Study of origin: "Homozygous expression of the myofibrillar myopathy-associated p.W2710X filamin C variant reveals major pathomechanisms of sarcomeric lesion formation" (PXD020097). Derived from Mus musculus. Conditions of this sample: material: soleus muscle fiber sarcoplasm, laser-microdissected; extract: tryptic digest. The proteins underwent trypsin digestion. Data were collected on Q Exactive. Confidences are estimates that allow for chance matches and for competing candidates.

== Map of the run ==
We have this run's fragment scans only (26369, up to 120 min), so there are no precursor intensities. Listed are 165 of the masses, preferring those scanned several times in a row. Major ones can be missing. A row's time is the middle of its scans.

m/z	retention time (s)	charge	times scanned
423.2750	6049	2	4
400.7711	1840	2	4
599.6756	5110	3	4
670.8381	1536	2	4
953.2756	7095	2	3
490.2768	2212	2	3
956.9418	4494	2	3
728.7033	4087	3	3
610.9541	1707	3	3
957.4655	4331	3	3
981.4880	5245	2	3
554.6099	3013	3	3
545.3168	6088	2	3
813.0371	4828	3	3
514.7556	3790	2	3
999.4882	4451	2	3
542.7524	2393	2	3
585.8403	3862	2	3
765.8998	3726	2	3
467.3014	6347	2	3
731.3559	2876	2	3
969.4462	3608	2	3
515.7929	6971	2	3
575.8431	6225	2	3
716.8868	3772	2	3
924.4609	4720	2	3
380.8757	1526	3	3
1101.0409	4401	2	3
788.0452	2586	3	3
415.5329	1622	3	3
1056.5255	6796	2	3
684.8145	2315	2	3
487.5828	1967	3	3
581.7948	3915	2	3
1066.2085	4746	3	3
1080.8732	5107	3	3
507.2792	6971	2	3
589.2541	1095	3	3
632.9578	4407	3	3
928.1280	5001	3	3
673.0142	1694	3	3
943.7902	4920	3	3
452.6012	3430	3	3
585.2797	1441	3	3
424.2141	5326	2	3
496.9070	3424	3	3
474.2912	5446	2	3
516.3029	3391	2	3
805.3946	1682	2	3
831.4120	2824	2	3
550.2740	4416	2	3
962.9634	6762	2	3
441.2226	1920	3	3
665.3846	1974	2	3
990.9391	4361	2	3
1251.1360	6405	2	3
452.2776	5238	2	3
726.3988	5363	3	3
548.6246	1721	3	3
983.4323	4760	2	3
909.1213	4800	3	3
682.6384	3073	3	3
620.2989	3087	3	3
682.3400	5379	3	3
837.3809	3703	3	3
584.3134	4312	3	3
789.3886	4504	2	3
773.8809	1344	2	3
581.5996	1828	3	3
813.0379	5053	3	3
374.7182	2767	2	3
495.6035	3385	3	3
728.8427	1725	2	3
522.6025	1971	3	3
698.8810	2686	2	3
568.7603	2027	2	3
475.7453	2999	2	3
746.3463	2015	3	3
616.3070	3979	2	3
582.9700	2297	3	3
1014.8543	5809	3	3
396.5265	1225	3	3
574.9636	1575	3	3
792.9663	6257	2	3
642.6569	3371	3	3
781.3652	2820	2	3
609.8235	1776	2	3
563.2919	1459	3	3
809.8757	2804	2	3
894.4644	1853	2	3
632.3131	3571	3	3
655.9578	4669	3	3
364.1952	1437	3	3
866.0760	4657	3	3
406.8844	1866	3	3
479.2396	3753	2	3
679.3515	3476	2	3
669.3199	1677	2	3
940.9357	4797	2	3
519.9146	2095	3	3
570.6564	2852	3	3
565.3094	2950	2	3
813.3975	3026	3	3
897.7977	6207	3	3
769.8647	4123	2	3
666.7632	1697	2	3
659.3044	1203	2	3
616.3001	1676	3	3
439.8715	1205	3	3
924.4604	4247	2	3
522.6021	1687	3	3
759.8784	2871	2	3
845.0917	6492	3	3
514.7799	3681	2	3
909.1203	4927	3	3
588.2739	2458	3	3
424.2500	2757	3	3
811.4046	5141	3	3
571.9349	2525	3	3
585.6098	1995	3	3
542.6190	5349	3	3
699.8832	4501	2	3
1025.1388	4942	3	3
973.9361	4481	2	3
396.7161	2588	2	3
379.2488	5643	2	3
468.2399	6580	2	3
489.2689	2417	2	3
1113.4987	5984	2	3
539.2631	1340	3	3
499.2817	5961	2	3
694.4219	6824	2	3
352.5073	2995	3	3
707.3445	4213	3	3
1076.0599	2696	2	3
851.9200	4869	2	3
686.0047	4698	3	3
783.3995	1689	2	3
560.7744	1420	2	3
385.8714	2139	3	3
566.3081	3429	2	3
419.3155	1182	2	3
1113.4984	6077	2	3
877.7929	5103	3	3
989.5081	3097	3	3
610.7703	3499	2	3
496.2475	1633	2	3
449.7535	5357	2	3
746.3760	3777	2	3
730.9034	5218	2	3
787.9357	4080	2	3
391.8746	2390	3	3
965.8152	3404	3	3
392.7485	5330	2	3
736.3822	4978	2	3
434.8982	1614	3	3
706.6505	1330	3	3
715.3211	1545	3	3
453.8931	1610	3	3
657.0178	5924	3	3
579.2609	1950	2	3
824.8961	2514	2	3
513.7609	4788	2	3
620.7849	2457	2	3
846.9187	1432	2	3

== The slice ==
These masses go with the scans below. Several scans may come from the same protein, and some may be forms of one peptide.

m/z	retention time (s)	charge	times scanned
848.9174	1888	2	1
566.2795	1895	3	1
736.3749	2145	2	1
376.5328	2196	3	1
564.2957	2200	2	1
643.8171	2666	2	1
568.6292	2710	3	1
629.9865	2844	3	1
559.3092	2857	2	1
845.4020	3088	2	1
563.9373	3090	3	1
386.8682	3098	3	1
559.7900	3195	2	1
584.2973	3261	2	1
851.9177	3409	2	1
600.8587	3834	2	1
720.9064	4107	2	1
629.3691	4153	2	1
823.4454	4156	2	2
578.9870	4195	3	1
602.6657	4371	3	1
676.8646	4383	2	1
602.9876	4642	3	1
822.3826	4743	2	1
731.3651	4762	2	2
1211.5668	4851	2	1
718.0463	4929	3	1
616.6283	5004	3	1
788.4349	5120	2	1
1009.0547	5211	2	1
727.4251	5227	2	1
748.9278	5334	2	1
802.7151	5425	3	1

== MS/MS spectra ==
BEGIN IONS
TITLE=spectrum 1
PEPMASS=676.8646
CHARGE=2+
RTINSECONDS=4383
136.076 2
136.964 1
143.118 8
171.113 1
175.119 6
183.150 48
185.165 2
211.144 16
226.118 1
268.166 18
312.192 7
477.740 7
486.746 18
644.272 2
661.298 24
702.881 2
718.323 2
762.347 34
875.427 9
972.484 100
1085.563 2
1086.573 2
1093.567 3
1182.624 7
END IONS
Candidates, best first:
1. GIPIPITPEMER (very high)
Protein: Nebulin (Neb, A0A571BF58)
Peak identities:
972.484 → y8
183.150 → internal IP-CO
762.347 → y6
661.298 → y5
486.746 → y8++
268.166 → b3
211.144 → internal IP
875.427 → y7
143.118 → a2
312.192 → internal PIT
1182.624 → y10
477.740 → y8-H2O++
175.119 → y1
1086.573 → y9 M+1
1085.563 → y9
644.272 → y5-NH3
171.113 → b2

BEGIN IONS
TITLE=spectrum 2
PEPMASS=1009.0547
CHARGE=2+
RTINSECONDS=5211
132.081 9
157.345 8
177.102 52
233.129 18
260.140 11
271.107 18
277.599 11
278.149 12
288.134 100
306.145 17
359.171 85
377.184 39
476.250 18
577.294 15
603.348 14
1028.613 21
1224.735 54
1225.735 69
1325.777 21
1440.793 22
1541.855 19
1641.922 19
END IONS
Candidates, best first:
1. (+57.02)-FTAVTDTPVLLQAQLNTK (low)
Protein: Nebulin (Neb, A0A571BF58), if the peptide is right
Peak identities:
288.134 → b2-H2O
359.171 → b3-H2O
1225.735 → y11 M+1
1224.735 → y11
177.102 → a1
377.184 → b3
1440.793 → y13
1325.777 → y12
1028.613 → y9
1541.855 → y14
476.250 → b4
306.145 → b2
577.294 → b5
603.348 → y5
278.149 → a2

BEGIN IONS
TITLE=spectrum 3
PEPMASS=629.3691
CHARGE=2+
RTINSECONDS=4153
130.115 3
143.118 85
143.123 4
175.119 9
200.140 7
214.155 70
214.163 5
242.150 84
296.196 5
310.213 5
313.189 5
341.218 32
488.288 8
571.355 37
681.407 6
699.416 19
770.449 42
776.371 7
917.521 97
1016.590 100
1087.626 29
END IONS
Candidates, best first:
1. (+57.02)-LAVFAQPIVSR (high)
Protein: Ryanodine receptor 1 (Ryr1, E9PZQ0)
Peak identities:
1016.590 → y9
917.521 → y8
143.118 → a1
242.150 → b2
214.155 → a2
770.449 → y7
571.355 → y5
341.218 → b3
1087.626 → y10
699.416 → y6
175.119 → y1
488.288 → b4
681.407 → y6-H2O
310.213 → internal PIV

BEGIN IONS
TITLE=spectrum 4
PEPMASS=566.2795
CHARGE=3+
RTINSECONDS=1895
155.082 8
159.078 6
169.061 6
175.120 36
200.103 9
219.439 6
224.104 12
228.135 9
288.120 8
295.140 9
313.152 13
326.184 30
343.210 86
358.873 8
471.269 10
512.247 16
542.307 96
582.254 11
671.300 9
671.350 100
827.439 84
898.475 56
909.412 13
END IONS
Candidates, best first:
1. EGTPGGTAQAGVEAQPAR (very high)
Protein: Ryanodine receptor 1 (Ryr1, E9PZQ0)
Peak identities:
671.350 → y6
542.307 → y5
343.210 → y3
827.439 → y8
898.475 → y9
175.120 → y1
326.184 → y3-NH3
512.247 → internal PGGTAQ
909.412 → b11-H2O
313.152 → internal GTPG
582.254 → b7-H2O
471.269 → y4
671.300 → b8
228.135 → internal AGV
200.103 → internal AQ
155.082 → internal PG
288.120 → b3
169.061 → b2-H2O
159.078 → a2

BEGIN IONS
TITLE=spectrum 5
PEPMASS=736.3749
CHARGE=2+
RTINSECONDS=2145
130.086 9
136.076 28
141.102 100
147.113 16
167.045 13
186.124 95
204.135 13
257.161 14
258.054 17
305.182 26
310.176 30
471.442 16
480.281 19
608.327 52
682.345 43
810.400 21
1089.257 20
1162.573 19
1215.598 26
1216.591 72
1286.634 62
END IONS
Candidates, best first:
1. (+57.02)-KAYELQSDAVYK (moderate)
2. K(+57.02)AYELQSDAVYK (very low)
Protein: Nebulin (Neb, A0A571BF58)
Peak identities for the first candidate:
186.124 → b1
1286.634 → y11
682.345 → y6
310.176 → y2
136.076 → immonium Y
1215.598 → y10
810.400 → y7
1162.573 → b10
480.281 → y4
147.113 → y1
257.161 → b2
130.086 → y1-NH3

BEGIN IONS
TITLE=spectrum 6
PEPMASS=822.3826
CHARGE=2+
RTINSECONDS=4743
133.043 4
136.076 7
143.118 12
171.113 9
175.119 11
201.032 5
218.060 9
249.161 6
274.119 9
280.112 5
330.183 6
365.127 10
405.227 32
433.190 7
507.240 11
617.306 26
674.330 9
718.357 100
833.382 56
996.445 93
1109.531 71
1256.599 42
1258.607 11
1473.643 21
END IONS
Candidates, best first:
1. GLGC(+57.02)FLYDTPDMVR (very high)
Protein: Nebulin (Neb, A0A571BF58)
Peak identities:
718.357 → y6
996.445 → y8
1109.531 → y9
833.382 → y7
1256.599 → y10
405.227 → y3
617.306 → y5
1473.643 → y12
143.118 → a2
175.119 → y1
365.127 → internal GC(+57.02)F
218.060 → internal GC(+57.02)
171.113 → b2
136.076 → immonium Y
133.043 → immonium C(cam)

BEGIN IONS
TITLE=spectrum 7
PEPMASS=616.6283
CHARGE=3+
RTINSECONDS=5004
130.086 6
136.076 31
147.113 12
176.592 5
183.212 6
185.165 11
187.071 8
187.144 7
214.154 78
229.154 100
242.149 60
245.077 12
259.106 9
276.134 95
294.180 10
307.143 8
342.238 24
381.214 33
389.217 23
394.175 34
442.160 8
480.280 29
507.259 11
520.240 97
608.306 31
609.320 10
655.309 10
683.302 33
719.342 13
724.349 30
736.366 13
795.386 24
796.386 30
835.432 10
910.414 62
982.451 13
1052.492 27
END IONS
Candidates, best first:
1. (+57.02)-AIYDYIAADADEVSFK (moderate)
Protein: Nebulin (Neb, A0A571BF58), if the peptide is right
Peak identities:
520.240 → b4
214.154 → a2
910.414 → y8
242.149 → b2
381.214 → y3
683.302 → b5
136.076 → immonium Y
796.386 → b6
724.349 → y6
480.280 → y4
1052.492 → y10
795.386 → y7
245.077 → internal DE
147.113 → y1
655.309 → a5
609.320 → y5
294.180 → y2
442.160 → internal YDY
187.071 → internal AD
130.086 → y1-NH3

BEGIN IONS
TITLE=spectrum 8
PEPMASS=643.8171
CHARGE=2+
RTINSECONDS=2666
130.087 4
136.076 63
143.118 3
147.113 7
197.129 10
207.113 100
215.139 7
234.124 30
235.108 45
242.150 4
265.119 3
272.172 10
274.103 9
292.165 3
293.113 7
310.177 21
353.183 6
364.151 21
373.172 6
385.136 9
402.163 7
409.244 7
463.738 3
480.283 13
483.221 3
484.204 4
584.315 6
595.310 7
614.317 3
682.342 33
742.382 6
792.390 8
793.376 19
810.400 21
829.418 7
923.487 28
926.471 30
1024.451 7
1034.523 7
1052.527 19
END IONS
Candidates, best first:
1. AYELQSDAVYK (very high)
Protein: Nebulin (Neb, A0A571BF58)
Peak identities:
207.113 → a2
136.076 → immonium Y
235.108 → b2
682.342 → y6
923.487 → y8
810.400 → y7
310.177 → y2
364.151 → b3
793.376 → y7-NH3
1052.527 → y9
480.283 → y4
274.103 → internal SDA
792.390 → y7-H2O
595.310 → y5
409.244 → y3
1034.523 → y9-H2O
147.113 → y1
293.113 → internal YE
402.163 → internal QSDA
373.172 → internal SDAV
130.087 → y1-NH3
242.150 → internal LQ
292.165 → y2-H2O
265.119 → internal YE-CO

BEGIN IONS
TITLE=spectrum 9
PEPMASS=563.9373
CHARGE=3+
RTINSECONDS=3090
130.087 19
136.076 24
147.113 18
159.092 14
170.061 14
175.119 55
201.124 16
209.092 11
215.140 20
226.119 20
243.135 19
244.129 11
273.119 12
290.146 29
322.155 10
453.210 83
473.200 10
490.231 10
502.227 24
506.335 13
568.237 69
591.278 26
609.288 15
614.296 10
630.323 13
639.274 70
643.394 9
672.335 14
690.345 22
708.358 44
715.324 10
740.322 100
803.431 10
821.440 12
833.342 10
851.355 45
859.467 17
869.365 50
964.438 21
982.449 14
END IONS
Candidates, best first:
1. DKYTTVLETADYDR (very high)
Protein: Nebulin (Neb, A0A571BF58)
Peak identities:
740.322 → y6
453.210 → y3
639.274 → y5
568.237 → y4
175.119 → y1
869.365 → y7
851.355 → y7-H2O
708.358 → b6
290.146 → y2
591.278 → b5-H2O
136.076 → immonium Y
690.345 → b6-H2O
964.438 → y8-H2O
215.140 → internal LE-CO
226.119 → b2-H2O
243.135 → internal LE
201.124 → internal TV
609.288 → b5
982.449 → y8
273.119 → y2-NH3
821.440 → b7
244.129 → b2
490.231 → b4-H2O
803.431 → b7-H2O
715.324 → y12-NH3++
Likely interfering peptide: NDKDIELSEHFLVK, charge 3, m/z 562.96; its peaks: y1 147.113, b4 473.200, y4 506.335, y5 643.394, y7 859.467

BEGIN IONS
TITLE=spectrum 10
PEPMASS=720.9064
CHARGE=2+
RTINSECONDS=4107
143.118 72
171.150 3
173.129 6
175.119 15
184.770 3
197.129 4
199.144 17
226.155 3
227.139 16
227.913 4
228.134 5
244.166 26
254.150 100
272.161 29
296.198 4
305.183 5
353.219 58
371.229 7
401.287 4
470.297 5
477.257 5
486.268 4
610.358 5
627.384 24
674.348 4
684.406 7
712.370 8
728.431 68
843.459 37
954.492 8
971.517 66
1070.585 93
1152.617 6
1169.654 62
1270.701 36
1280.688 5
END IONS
Candidates, best first:
1. (+57.02)-ITVVQDTPEILR (moderate)
Protein: Nebulin (Neb, A0A571BF58), if the peptide is right
Peak identities:
254.150 → b2-H2O
1070.585 → y9
143.118 → a1
728.431 → y6
971.517 → y8
1169.654 → y10
353.219 → b3-H2O
843.459 → y7
1270.701 → y11
272.161 → b2
244.166 → a2
627.384 → y5
199.144 → internal VV
175.119 → y1
954.492 → y8-NH3
371.229 → b3
1152.617 → y10-NH3
610.358 → y5-NH3
477.257 → y8-H2O++
470.297 → b4
228.134 → internal VQ
401.287 → y3
171.150 → internal VV-CO

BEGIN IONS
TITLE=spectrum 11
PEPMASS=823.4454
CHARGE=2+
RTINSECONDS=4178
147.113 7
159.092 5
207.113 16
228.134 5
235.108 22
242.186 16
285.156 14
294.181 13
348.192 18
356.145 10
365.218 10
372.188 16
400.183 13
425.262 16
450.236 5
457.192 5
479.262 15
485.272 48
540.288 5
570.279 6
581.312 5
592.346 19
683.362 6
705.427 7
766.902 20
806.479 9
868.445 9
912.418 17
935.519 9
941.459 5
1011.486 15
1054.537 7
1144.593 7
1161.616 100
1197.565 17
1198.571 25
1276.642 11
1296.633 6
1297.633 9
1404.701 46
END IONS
Candidates, best first:
1. LKGADPEETILNAFK (very high)
Protein: Myosin regulatory light chain 2, ventricular/cardiac muscle isoform (Myl2, P51667)
Peak identities:
1161.616 → y10
485.272 → b5
1404.701 → y13
766.902 → y14++
592.346 → y5
348.192 → y3-NH3
242.186 → b2
372.188 → internal KGAD
479.262 → y4
294.181 → y2
1276.642 → y11
356.145 → internal PEE
365.218 → y3
935.519 → y8
806.479 → y7
147.113 → y1
705.427 → y6
1054.537 → b10
1144.593 → y10-NH3
570.279 → internal PEETI
683.362 → internal PEETIL
581.312 → y10++
457.192 → internal PEET
228.134 → internal LN
941.459 → b9
Likely interfering peptide: SFLVWVNEEDHLR, charge 2, m/z 822.41; its peaks: b2 235.108, y3 425.262, y4 540.288, y7 912.418, y8 1011.486, y9 1197.565, y10 1296.633

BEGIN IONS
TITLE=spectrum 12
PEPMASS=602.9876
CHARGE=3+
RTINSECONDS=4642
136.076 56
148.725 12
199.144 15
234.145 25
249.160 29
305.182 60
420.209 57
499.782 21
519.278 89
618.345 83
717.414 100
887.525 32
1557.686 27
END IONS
Candidates, best first:
1. YLGLTEDQGLVVVDASK (high)
Protein: Ryanodine receptor 1 (Ryr1, E9PZQ0)
Peak identities:
717.414 → y7
519.278 → y5
618.345 → y6
305.182 → y3
420.209 → y4
136.076 → immonium Y
887.525 → y9
249.160 → a2
234.145 → y2
499.782 → y10-NH3++
199.144 → internal VV

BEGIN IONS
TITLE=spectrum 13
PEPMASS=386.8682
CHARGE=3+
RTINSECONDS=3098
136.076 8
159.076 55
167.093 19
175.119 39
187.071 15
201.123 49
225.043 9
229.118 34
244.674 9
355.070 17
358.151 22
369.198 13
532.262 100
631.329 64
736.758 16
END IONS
Candidates, best first:
1. DALDIVYH(+57.02)R (high)
Protein: Nebulin (Neb, A0A571BF58)
Peak identities:
532.262 → y3
631.329 → y4
159.076 → a2
201.123 → internal LD-CO
175.119 → y1
229.118 → internal LD
358.151 → internal YH(+57.02)
187.071 → b2
369.198 → y2
136.076 → immonium Y

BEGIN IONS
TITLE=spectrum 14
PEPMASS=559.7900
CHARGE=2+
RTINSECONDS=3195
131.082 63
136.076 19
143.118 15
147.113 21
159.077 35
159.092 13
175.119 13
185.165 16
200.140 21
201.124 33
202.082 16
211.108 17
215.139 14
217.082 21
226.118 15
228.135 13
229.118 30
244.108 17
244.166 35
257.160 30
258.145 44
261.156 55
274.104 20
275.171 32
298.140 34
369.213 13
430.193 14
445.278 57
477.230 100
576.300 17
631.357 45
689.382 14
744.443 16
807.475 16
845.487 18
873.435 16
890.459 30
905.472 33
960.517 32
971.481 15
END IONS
Candidates, best first:
1. (+27.99)-TVSNLVSENK (high)
Protein: Nebulin (Neb, A0A571BF58)
Peak identities:
477.230 → y4
261.156 → y2
298.140 → b3-H2O
201.124 → a2
229.118 → b2
890.459 → y8
147.113 → y1
576.300 → y5
211.108 → b2-H2O
873.435 → y8-NH3
430.193 → b4
689.382 → y6

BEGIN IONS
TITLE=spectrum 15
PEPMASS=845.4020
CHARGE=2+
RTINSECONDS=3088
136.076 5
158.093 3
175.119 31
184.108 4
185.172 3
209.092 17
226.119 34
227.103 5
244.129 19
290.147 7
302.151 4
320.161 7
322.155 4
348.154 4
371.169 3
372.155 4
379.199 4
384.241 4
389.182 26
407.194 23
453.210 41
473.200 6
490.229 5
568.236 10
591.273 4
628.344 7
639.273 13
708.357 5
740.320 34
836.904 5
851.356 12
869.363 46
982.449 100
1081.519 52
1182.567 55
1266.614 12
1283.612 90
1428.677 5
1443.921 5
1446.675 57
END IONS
The same neutral mass as scan 9, at another charge and at about the same time. Shared peaks include that scan's y1, y2, y3, y4, y5, y6, y7 and y8.
Candidates, best first:
1. DKYTTVLETADYDR (very high)
Protein: Nebulin (Neb, A0A571BF58)
Peak identities:
982.449 → y8
1283.612 → y11
1446.675 → y12
1182.567 → y10
1081.519 → y9
869.363 → y7
453.210 → y3
226.119 → b2-H2O
740.320 → y6
175.119 → y1
389.182 → b3-H2O
407.194 → b3
244.129 → b2
639.273 → y5
851.356 → y7-H2O
568.236 → y4
290.147 → y2
227.103 → b2-NH3
1428.677 → y12-H2O
708.357 → b6
490.229 → b4-H2O
136.076 → immonium Y
591.273 → b5-H2O
379.199 → a3
158.093 → y1-NH3

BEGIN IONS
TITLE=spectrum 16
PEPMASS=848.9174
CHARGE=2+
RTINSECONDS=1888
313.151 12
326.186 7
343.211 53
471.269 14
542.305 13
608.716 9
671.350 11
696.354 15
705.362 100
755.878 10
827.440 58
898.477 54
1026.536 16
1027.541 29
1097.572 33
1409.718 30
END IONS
Same neutral mass as scan 4, in a different charge state and at about the same time. The peaks in common include that scan's y3, y4, y5, y6, y8 and y9.
Candidates, best first:
1. EGTPGGTAQAGVEAQPAR (very high)
Protein: Ryanodine receptor 1 (Ryr1, E9PZQ0)
Peak identities:
705.362 → y15++
827.440 → y8
898.477 → y9
343.211 → y3
1097.572 → y11
1409.718 → y15
1026.536 → y10
696.354 → y15-H2O++
471.269 → y4
542.305 → y5
313.151 → internal GTPG
671.350 → y6
326.186 → y3-NH3

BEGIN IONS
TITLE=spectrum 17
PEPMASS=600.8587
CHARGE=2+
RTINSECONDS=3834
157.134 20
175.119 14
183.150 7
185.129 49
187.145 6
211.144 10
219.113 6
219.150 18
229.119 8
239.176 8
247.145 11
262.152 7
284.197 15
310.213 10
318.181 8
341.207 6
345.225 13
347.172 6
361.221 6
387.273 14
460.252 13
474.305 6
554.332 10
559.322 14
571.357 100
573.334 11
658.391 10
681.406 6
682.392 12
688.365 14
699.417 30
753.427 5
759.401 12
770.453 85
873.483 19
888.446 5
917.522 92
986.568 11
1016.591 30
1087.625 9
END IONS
Against scan 3, this peptide measures about 57.02 Da lighter. Shared peaks include scan 3's y1, y5, y6, y7, y8, y9 and y10. Shifted by that mass: that scan's b2 to 185.129, b3 to 284.197.
Candidates, best first:
1. LAVFAQPIVSR (very high)
Protein: Ryanodine receptor 1 (Ryr1, E9PZQ0)
Peak identities:
571.357 → y5
917.522 → y8
770.453 → y7
185.129 → b2
699.417 → y6
1016.591 → y9
157.134 → a2
219.150 → internal VF-CO
284.197 → b3
175.119 → y1
682.392 → y6-NH3
247.145 → internal VF
310.213 → internal PIV
211.144 → internal PI
554.332 → y5-NH3
1087.625 → y10
318.181 → internal AVF
183.150 → internal PI-CO
262.152 → y2
347.172 → internal FAQ
681.406 → y6-H2O
361.221 → y3
474.305 → y4
341.207 → y6-H2O++
219.113 → internal FA
753.427 → y7-NH3

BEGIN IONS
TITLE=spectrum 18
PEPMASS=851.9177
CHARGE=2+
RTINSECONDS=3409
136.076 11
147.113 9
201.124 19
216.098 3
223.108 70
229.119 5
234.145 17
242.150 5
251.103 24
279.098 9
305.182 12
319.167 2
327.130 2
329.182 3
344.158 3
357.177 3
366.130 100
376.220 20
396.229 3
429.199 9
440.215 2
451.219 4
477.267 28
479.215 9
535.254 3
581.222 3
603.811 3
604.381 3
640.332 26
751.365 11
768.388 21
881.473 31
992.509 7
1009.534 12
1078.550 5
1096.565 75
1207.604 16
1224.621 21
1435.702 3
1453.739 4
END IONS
Candidates, best first:
1. SYDLQSQLQYTAASK (very high)
Protein: Nebulin (Neb, A0A571BF58)
Peak identities:
366.130 → b3
1096.565 → y10
223.108 → a2
881.473 → y8
477.267 → y5
640.332 → y6
251.103 → b2
1224.621 → y11
768.388 → y7
376.220 → y4
201.124 → internal DL-CO
234.145 → y2
1207.604 → y11-NH3
305.182 → y3
1009.534 → y9
751.365 → y7-NH3
136.076 → immonium Y
479.215 → b4
279.098 → internal YD
147.113 → y1
992.509 → y9-NH3
242.150 → internal LQ
1078.550 → y10-H2O
229.119 → internal DL
451.219 → a4
603.811 → y11-H2O++
216.098 → internal QS
357.177 → internal DLQ
329.182 → internal LQS
1435.702 → y13-NH3
344.158 → internal QSQ

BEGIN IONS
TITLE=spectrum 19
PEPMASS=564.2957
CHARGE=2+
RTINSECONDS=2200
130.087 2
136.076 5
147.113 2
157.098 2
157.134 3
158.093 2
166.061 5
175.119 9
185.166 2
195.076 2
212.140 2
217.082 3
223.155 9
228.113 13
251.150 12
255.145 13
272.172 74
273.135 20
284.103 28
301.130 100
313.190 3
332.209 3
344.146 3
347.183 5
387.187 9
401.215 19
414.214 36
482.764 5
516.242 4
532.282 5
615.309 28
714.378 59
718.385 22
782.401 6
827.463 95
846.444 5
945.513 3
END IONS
Candidates, best first:
1. YHLVVDEPR (very high)
Protein: Nebulin (Neb, A0A571BF58)
Peak identities:
301.130 → b2
827.463 → y7
272.172 → y2
714.378 → y6
414.214 → b3
615.309 → y5
273.135 → a2
401.215 → y3
255.145 → y2-NH3
251.150 → internal HL
223.155 → internal HL-CO
175.119 → y1
482.764 → y8++
136.076 → immonium Y
516.242 → y4
344.146 → internal VDE
158.093 → y1-NH3

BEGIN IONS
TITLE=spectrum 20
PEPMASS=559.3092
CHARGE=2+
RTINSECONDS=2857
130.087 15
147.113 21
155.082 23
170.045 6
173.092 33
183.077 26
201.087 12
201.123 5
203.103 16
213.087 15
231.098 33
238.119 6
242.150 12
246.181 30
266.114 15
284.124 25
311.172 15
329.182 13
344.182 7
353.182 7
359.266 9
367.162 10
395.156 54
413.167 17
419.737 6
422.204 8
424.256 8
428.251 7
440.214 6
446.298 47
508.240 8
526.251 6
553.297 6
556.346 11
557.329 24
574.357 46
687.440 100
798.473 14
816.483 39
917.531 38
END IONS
Candidates, best first:
1. EATELQSIVK (very high)
Protein: Nebulin (Neb, A0A571BF58)
Peak identities:
687.440 → y6
446.298 → y4
574.357 → y5
816.483 → y7
917.531 → y8
173.092 → a2
231.098 → internal TE
246.181 → y2
183.077 → b2-H2O
284.124 → b3-H2O
557.329 → y5-NH3
147.113 → y1
413.167 → b4-H2O
203.103 → internal TE-CO
311.172 → internal LQS-H2O
213.087 → internal TE-H2O
130.087 → y1-NH3
798.473 → y7-H2O
329.182 → internal LQS
201.087 → b2
242.150 → internal LQ
556.346 → y5-H2O
359.266 → y3
428.251 → internal QSIV
344.182 → internal TEL
526.251 → b5-H2O
201.123 → internal SI

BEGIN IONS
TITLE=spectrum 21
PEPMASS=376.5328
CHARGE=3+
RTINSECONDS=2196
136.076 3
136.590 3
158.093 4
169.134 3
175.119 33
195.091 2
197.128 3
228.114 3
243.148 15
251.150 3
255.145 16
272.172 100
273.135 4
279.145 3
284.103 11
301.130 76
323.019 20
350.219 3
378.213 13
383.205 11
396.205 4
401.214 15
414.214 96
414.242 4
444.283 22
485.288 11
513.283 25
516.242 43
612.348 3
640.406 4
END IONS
The same neutral mass as scan 19, in a different charge state and at about the same time. The peaks in common include that scan's b2, b3, y1, y2, y3 and y4.
Candidates, best first:
1. YHLVVDEPR (very high)
Protein: Nebulin (Neb, A0A571BF58)
Peak identities:
272.172 → y2
414.214 → b3
301.130 → b2
516.242 → y4
175.119 → y1
513.283 → b4
255.145 → y2-NH3
401.214 → y3
383.205 → y3-H2O
485.288 → a4
273.135 → a2
396.205 → b3-H2O
158.093 → y1-NH3
612.348 → b5
251.150 → internal HL
350.219 → internal HLV
136.590 → y2++
136.076 → immonium Y

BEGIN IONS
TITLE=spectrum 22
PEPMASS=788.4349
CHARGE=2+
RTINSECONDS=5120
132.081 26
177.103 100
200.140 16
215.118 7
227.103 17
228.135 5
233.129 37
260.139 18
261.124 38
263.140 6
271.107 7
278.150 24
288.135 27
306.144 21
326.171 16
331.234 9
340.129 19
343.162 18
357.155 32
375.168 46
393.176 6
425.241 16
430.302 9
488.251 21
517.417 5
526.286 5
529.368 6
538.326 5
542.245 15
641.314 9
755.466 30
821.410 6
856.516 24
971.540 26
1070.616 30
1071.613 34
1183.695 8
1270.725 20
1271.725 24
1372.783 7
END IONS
Candidates, best first:
1. (+57.02)-FTSIVDTPEVVLAK (moderate)
Protein: Nebulin (Neb, A0A571BF58), if the peptide is right
Peak identities:
177.103 → a1
375.168 → b3-H2O
1071.613 → y10 M+1
755.466 → y7
1070.616 → y10
288.135 → b2-H2O
971.540 → y9
1271.725 → y12 M+1
856.516 → y8
278.150 → a2
488.251 → b4-H2O
306.144 → b2
1270.725 → y12
227.103 → internal PE
425.241 → internal PEVV
326.171 → internal PEV
200.140 → y2-H2O
430.302 → y4
331.234 → y3
1183.695 → y11
529.368 → y5
821.410 → b7
393.176 → b3
538.326 → internal PEVVL

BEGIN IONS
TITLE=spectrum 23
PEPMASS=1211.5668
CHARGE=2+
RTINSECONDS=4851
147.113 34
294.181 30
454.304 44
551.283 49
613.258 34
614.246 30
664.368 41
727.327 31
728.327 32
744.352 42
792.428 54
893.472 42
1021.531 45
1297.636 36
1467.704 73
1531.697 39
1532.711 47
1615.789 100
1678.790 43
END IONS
Candidates, best first:
1. IEGGSSNVFSM(+15.99)FEQTQIQEFK (very high)
Protein: Myosin regulatory light chain 2, ventricular/cardiac muscle isoform (Myl2, P51667)
Peak identities:
1467.704 → y12-CH4SO
792.428 → y6
551.283 → y4
1532.711 → y12 M+1
1021.531 → y8
1678.790 → y13
744.352 → b8
893.472 → y7
664.368 → y5
1531.697 → y12
1297.636 → y10
147.113 → y1
727.327 → b8-NH3
294.181 → y2

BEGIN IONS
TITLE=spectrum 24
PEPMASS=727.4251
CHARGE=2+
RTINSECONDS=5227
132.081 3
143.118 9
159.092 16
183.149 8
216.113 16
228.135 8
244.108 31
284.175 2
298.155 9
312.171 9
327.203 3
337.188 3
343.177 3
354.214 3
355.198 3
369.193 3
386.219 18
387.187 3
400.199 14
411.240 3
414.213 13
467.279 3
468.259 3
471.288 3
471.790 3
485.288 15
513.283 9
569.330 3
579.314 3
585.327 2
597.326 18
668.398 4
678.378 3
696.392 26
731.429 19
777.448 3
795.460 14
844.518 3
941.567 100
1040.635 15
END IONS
Candidates, best first:
1. GIGWVPIGSLEVVK (high)
Protein: Nebulin (Neb, A0A571BF58)
Peak identities:
941.567 → y9
244.108 → internal GW
731.429 → y7
597.326 → internal PIGSLE
386.219 → a4
159.092 → immonium W
216.113 → internal GW-CO
1040.635 → y10
485.288 → a5
414.213 → b4
513.283 → b5
143.118 → a2
228.135 → b3
471.790 → y9++ M+1
343.177 → internal GWV
471.288 → y9++
355.198 → internal PIGS
844.518 → y8
387.187 → internal GSLE

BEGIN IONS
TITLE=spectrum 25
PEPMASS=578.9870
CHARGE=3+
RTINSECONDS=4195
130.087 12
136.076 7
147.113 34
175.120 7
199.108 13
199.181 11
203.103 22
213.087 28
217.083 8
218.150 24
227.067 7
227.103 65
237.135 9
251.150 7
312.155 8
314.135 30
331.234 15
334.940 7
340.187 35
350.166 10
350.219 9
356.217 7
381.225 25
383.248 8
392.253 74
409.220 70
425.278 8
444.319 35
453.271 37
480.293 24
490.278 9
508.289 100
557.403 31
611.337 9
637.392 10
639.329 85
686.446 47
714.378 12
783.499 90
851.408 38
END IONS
Candidates, best first:
1. ASIHVMPDTPEILLAK (very high)
Protein: Nebulin (Neb, A0A571BF58)
Peak identities:
508.289 → b5
783.499 → y7
639.329 → b6
392.253 → y7++
409.220 → b4
227.103 → internal PE
686.446 → y6
851.408 → b8
453.271 → internal PEIL
340.187 → internal PEI
444.319 → y4
147.113 → y1
557.403 → y5
314.135 → internal PDT
213.087 → internal PD
381.225 → a4
480.293 → a5
218.150 → y2
331.234 → y3
199.108 → internal TP
130.087 → y1-NH3
637.392 → internal PEILLA
490.278 → b5-H2O
611.337 → a6
350.219 → internal IHV
237.135 → internal HV
217.083 → internal DT
383.248 → y7-H2O++
356.217 → internal EIL
251.150 → internal IH

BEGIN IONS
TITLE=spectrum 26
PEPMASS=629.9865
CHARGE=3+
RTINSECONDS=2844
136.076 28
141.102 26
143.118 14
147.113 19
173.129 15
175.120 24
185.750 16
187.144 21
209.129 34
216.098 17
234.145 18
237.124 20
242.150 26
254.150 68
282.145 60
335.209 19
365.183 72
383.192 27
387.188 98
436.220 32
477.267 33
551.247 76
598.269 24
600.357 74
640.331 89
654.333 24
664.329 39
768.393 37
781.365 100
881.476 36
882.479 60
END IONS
Against scan 18, this peptide measures about 185.12 Da heavier. Shared peaks include scan 18's y1, y2, y5, y6, y7 and y8. Shifted by that mass: scan 18's b2 to 436.220 (b3 here), b3 to 551.247 (b4 here), b4 to 664.329 (b5 here).
Candidates, best first:
1. (+57.02)-KSYDLQSQLQYTAASK (moderate)
Protein: Nebulin (Neb, A0A571BF58), if the peptide is right
Peak identities:
640.331 → y6
551.247 → b4
664.329 → b5
768.393 → y7
881.476 → y8
477.267 → y5
436.220 → b3
136.076 → immonium Y
147.113 → y1
234.145 → y2

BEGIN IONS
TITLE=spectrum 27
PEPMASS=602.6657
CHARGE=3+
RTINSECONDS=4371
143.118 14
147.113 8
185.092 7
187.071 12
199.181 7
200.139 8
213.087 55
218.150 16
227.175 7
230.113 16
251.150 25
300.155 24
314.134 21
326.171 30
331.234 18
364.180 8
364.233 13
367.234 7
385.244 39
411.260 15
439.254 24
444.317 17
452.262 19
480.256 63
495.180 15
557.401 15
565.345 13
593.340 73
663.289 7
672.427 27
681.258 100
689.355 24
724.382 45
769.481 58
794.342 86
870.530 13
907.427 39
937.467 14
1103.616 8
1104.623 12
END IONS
Candidates, best first:
1. TQIHIMPDTPDIILAK (very high)
Protein: Nebulin (Neb, A0A571BF58)
Peak identities:
593.340 → b5
480.256 → b4
769.481 → y7
213.087 → b2-NH3
724.382 → b6
385.244 → y7++
326.171 → b3-NH3
672.427 → y6
251.150 → internal IH
439.254 → internal PDII
314.134 → internal PDT
452.262 → a4
331.234 → y3
444.317 → y4
218.150 → y2
230.113 → b2
557.401 → y5
870.530 → y8
565.345 → a5
364.233 → internal IHI
147.113 → y1
200.139 → y2-H2O
199.181 → internal II-CO
227.175 → internal II

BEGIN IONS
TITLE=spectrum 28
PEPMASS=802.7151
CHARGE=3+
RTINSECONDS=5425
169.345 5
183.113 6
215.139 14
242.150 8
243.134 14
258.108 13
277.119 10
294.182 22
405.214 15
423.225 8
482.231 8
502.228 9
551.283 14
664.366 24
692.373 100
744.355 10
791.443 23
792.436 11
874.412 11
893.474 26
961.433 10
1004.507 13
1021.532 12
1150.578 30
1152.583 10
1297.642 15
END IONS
Compared with scan 23, this peptide measures about 16.00 Da lighter. Recurring here: scan 23's b8, y2, y4, y5, y7, y8 and y10.
Candidates, best first:
1. IEGGSSNVFSMFEQTQIQEFK (very high)
Protein: Myosin regulatory light chain 2, ventricular/cardiac muscle isoform (Myl2, P51667)
Peak identities:
1150.578 → y9
893.474 → y7
664.366 → y5
294.182 → y2
1297.642 → y10
405.214 → y3-H2O
551.283 → y4
243.134 → b2
215.139 → a2
258.108 → internal EQ
1004.507 → y8-NH3
1021.532 → y8
277.119 → internal FE
744.355 → b8
961.433 → b10-NH3
423.225 → y3
242.150 → internal QI

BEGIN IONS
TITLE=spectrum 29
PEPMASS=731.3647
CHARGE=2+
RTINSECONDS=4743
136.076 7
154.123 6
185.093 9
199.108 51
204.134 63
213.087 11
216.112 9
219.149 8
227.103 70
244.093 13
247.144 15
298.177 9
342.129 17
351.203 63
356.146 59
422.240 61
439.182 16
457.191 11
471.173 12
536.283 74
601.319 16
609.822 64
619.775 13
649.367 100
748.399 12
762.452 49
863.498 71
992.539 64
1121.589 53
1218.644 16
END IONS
Candidates, best first: unidentified

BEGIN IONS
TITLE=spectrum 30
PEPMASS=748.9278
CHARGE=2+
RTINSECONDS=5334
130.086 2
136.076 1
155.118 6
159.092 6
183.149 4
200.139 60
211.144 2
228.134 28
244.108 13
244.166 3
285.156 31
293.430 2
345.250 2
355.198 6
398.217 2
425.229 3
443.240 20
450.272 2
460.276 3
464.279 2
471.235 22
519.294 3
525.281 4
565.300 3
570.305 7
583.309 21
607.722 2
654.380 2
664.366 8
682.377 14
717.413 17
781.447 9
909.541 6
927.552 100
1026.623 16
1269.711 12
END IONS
Candidates, best first:
1. (+57.02)-GIGWVPIGSLDVVK (moderate)
Protein: Nebulin (Neb, A0A571BF58), if the peptide is right
Peak identities:
927.552 → y9
200.139 → a2
285.156 → b3
228.134 → b2
471.235 → b4
583.309 → internal PIGSLD
443.240 → a4
717.413 → y7
1026.623 → y10
244.108 → internal GW
1269.711 → y12
570.305 → b5
159.092 → immonium W
355.198 → internal PIGS
909.541 → y9-H2O
183.149 → internal PI-CO
460.276 → y4
464.279 → y9++
345.250 → y3
211.144 → internal PI
130.086 → y1-NH3

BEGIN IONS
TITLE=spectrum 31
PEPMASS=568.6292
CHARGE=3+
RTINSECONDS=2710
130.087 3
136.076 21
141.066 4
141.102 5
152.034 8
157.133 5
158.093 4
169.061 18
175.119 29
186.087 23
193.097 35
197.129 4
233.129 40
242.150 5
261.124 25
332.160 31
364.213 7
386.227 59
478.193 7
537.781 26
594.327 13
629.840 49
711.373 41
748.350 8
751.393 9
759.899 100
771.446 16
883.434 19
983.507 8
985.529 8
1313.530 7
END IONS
Candidates, best first:
1. GQPYAITSDTPELRR (very high)
Protein: Nebulin (Neb, A0A571BF58)
Peak identities:
759.899 → y13++
386.227 → y6++
629.840 → y11++
711.373 → y12++
233.129 → internal PY-CO
332.160 → internal PYA
175.119 → y1
537.781 → y9++
261.124 → internal PY
186.087 → b2
136.076 → immonium Y
169.061 → b2-NH3
771.446 → y6
594.327 → y10++
751.393 → y13-NH3++
158.093 → a2

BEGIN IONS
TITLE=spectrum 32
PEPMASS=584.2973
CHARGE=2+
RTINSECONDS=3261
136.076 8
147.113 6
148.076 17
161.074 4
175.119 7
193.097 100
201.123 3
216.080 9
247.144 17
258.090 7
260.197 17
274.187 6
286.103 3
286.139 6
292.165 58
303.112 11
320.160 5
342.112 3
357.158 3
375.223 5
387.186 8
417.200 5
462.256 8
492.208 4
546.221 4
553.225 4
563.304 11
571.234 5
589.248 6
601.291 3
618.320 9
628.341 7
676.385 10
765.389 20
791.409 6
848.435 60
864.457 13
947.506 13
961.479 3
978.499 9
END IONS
Candidates, best first:
1. (+57.02)-YVGDITSDIK (high)
Protein: Nebulin (Neb, A0A571BF58)
Peak identities:
193.097 → a1
848.435 → y8
292.165 → a2
260.197 → y2
947.506 → y9
563.304 → y5
676.385 → y6
136.076 → immonium Y
387.186 → internal GDIT
462.256 → y4
286.139 → internal GDI
791.409 → y7
147.113 → y1
320.160 → b2
417.200 → internal DITS
375.223 → y3
492.208 → b4

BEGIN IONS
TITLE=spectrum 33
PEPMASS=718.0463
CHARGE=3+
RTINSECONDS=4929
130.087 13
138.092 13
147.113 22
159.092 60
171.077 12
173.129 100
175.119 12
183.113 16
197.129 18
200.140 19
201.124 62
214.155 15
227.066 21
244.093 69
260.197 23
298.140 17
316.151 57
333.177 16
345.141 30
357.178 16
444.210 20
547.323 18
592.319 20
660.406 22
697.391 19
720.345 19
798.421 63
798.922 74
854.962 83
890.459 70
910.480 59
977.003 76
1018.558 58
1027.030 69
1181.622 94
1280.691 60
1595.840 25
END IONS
Candidates, best first:
1. VTDQISDIVYKDDLTWLK (very high)
Protein: Nebulin (Neb, A0A571BF58)
Peak identities:
173.129 → a2
1181.622 → y9
854.962 → y14++
798.922 → y13++ M+1
890.459 → y7
244.093 → internal DQ
1027.030 → y17++
798.421 → y13++
201.124 → b2
1280.691 → y10
159.092 → immonium W
910.480 → y15-NH3++
1018.558 → y8
316.151 → b3
345.141 → internal TDQ
1595.840 → y13
260.197 → y2
147.113 → y1
660.406 → y5
444.210 → b4
697.391 → y11++
547.323 → y4
298.140 → b3-H2O
357.178 → internal DQI
183.113 → b2-H2O
130.087 → y1-NH3

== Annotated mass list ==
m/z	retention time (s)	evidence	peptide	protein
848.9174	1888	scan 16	EGTPGGTAQAGVEAQPAR	Ryr1
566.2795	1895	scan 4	EGTPGGTAQAGVEAQPAR	Ryr1
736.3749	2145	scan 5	(+57.02)-KAYELQSDAVYK (site uncertain)	Neb
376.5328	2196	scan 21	YHLVVDEPR	Neb
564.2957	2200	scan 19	YHLVVDEPR	Neb
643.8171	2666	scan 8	AYELQSDAVYK	Neb
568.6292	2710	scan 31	GQPYAITSDTPELRR	Neb
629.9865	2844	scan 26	(+57.02)-KSYDLQSQLQYTAASK (uncertain)	Neb, if the peptide is right
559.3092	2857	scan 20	EATELQSIVK	Neb
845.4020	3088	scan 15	DKYTTVLETADYDR	Neb
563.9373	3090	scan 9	DKYTTVLETADYDR	Neb
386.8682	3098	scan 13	DALDIVYH(+57.02)R	Neb
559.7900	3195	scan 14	(+27.99)-TVSNLVSENK	Neb
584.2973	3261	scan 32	(+57.02)-YVGDITSDIK	Neb
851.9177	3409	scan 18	SYDLQSQLQYTAASK	Neb
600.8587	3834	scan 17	LAVFAQPIVSR	Ryr1
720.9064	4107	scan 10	(+57.02)-ITVVQDTPEILR (uncertain)	Neb, if the peptide is right
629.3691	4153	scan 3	(+57.02)-LAVFAQPIVSR	Ryr1
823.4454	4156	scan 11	LKGADPEETILNAFK	Myl2
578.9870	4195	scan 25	ASIHVMPDTPEILLAK	Neb
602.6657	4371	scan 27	TQIHIMPDTPDIILAK	Neb
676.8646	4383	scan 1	GIPIPITPEMER	Neb
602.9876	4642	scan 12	YLGLTEDQGLVVVDASK	Ryr1
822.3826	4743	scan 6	GLGC(+57.02)FLYDTPDMVR	Neb
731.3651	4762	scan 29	unlabelled	-
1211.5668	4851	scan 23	IEGGSSNVFSM(+15.99)FEQTQIQEFK	Myl2
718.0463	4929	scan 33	VTDQISDIVYKDDLTWLK	Neb
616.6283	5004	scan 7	(+57.02)-AIYDYIAADADEVSFK (uncertain)	Neb, if the peptide is right
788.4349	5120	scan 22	(+57.02)-FTSIVDTPEVVLAK (uncertain)	Neb, if the peptide is right
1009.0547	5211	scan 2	(+57.02)-FTAVTDTPVLLQAQLNTK (only a guess)	Neb, if the peptide is right
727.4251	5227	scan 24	GIGWVPIGSLEVVK	Neb
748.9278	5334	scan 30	(+57.02)-GIGWVPIGSLDVVK (uncertain)	Neb, if the peptide is right
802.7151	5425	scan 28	IEGGSSNVFSMFEQTQIQEFK	Myl2

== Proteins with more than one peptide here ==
- Scans 1, 5, 6, 8, 9, 13, 14, 15, 18, 19, 20, 21, 24, 25, 27, 31, 32 and 33: 16 peptides of Nebulin (Neb, A0A571BF58). These scans cover residues 105-119, 2484-2499, 3631-3644, 3942-3957, 4826-4837, 5349-5363, 5402-5415, 5559-5576, 5805-5814, 5824-5837, 6006-6014, 6141-6149, 6401-6410, 6651-6660 and 7075-7086 of its 7523 residues. Scans 2, 7, 10, 22, 26 and 30 may belong here too.
- Scans 3, 4, 12, 16 and 17: 3 peptides of Ryanodine receptor 1 (Ryr1, E9PZQ0). These scans cover residues 291-307, 1356-1373 and 3339-3349 of its 5035 residues.
- Scans 11, 23 and 28: 2 peptides of Myosin regulatory light chain 2, ventricular/cardiac muscle isoform (Myl2, P51667). These scans cover residues 10-30 and 90-104 of its 166 residues.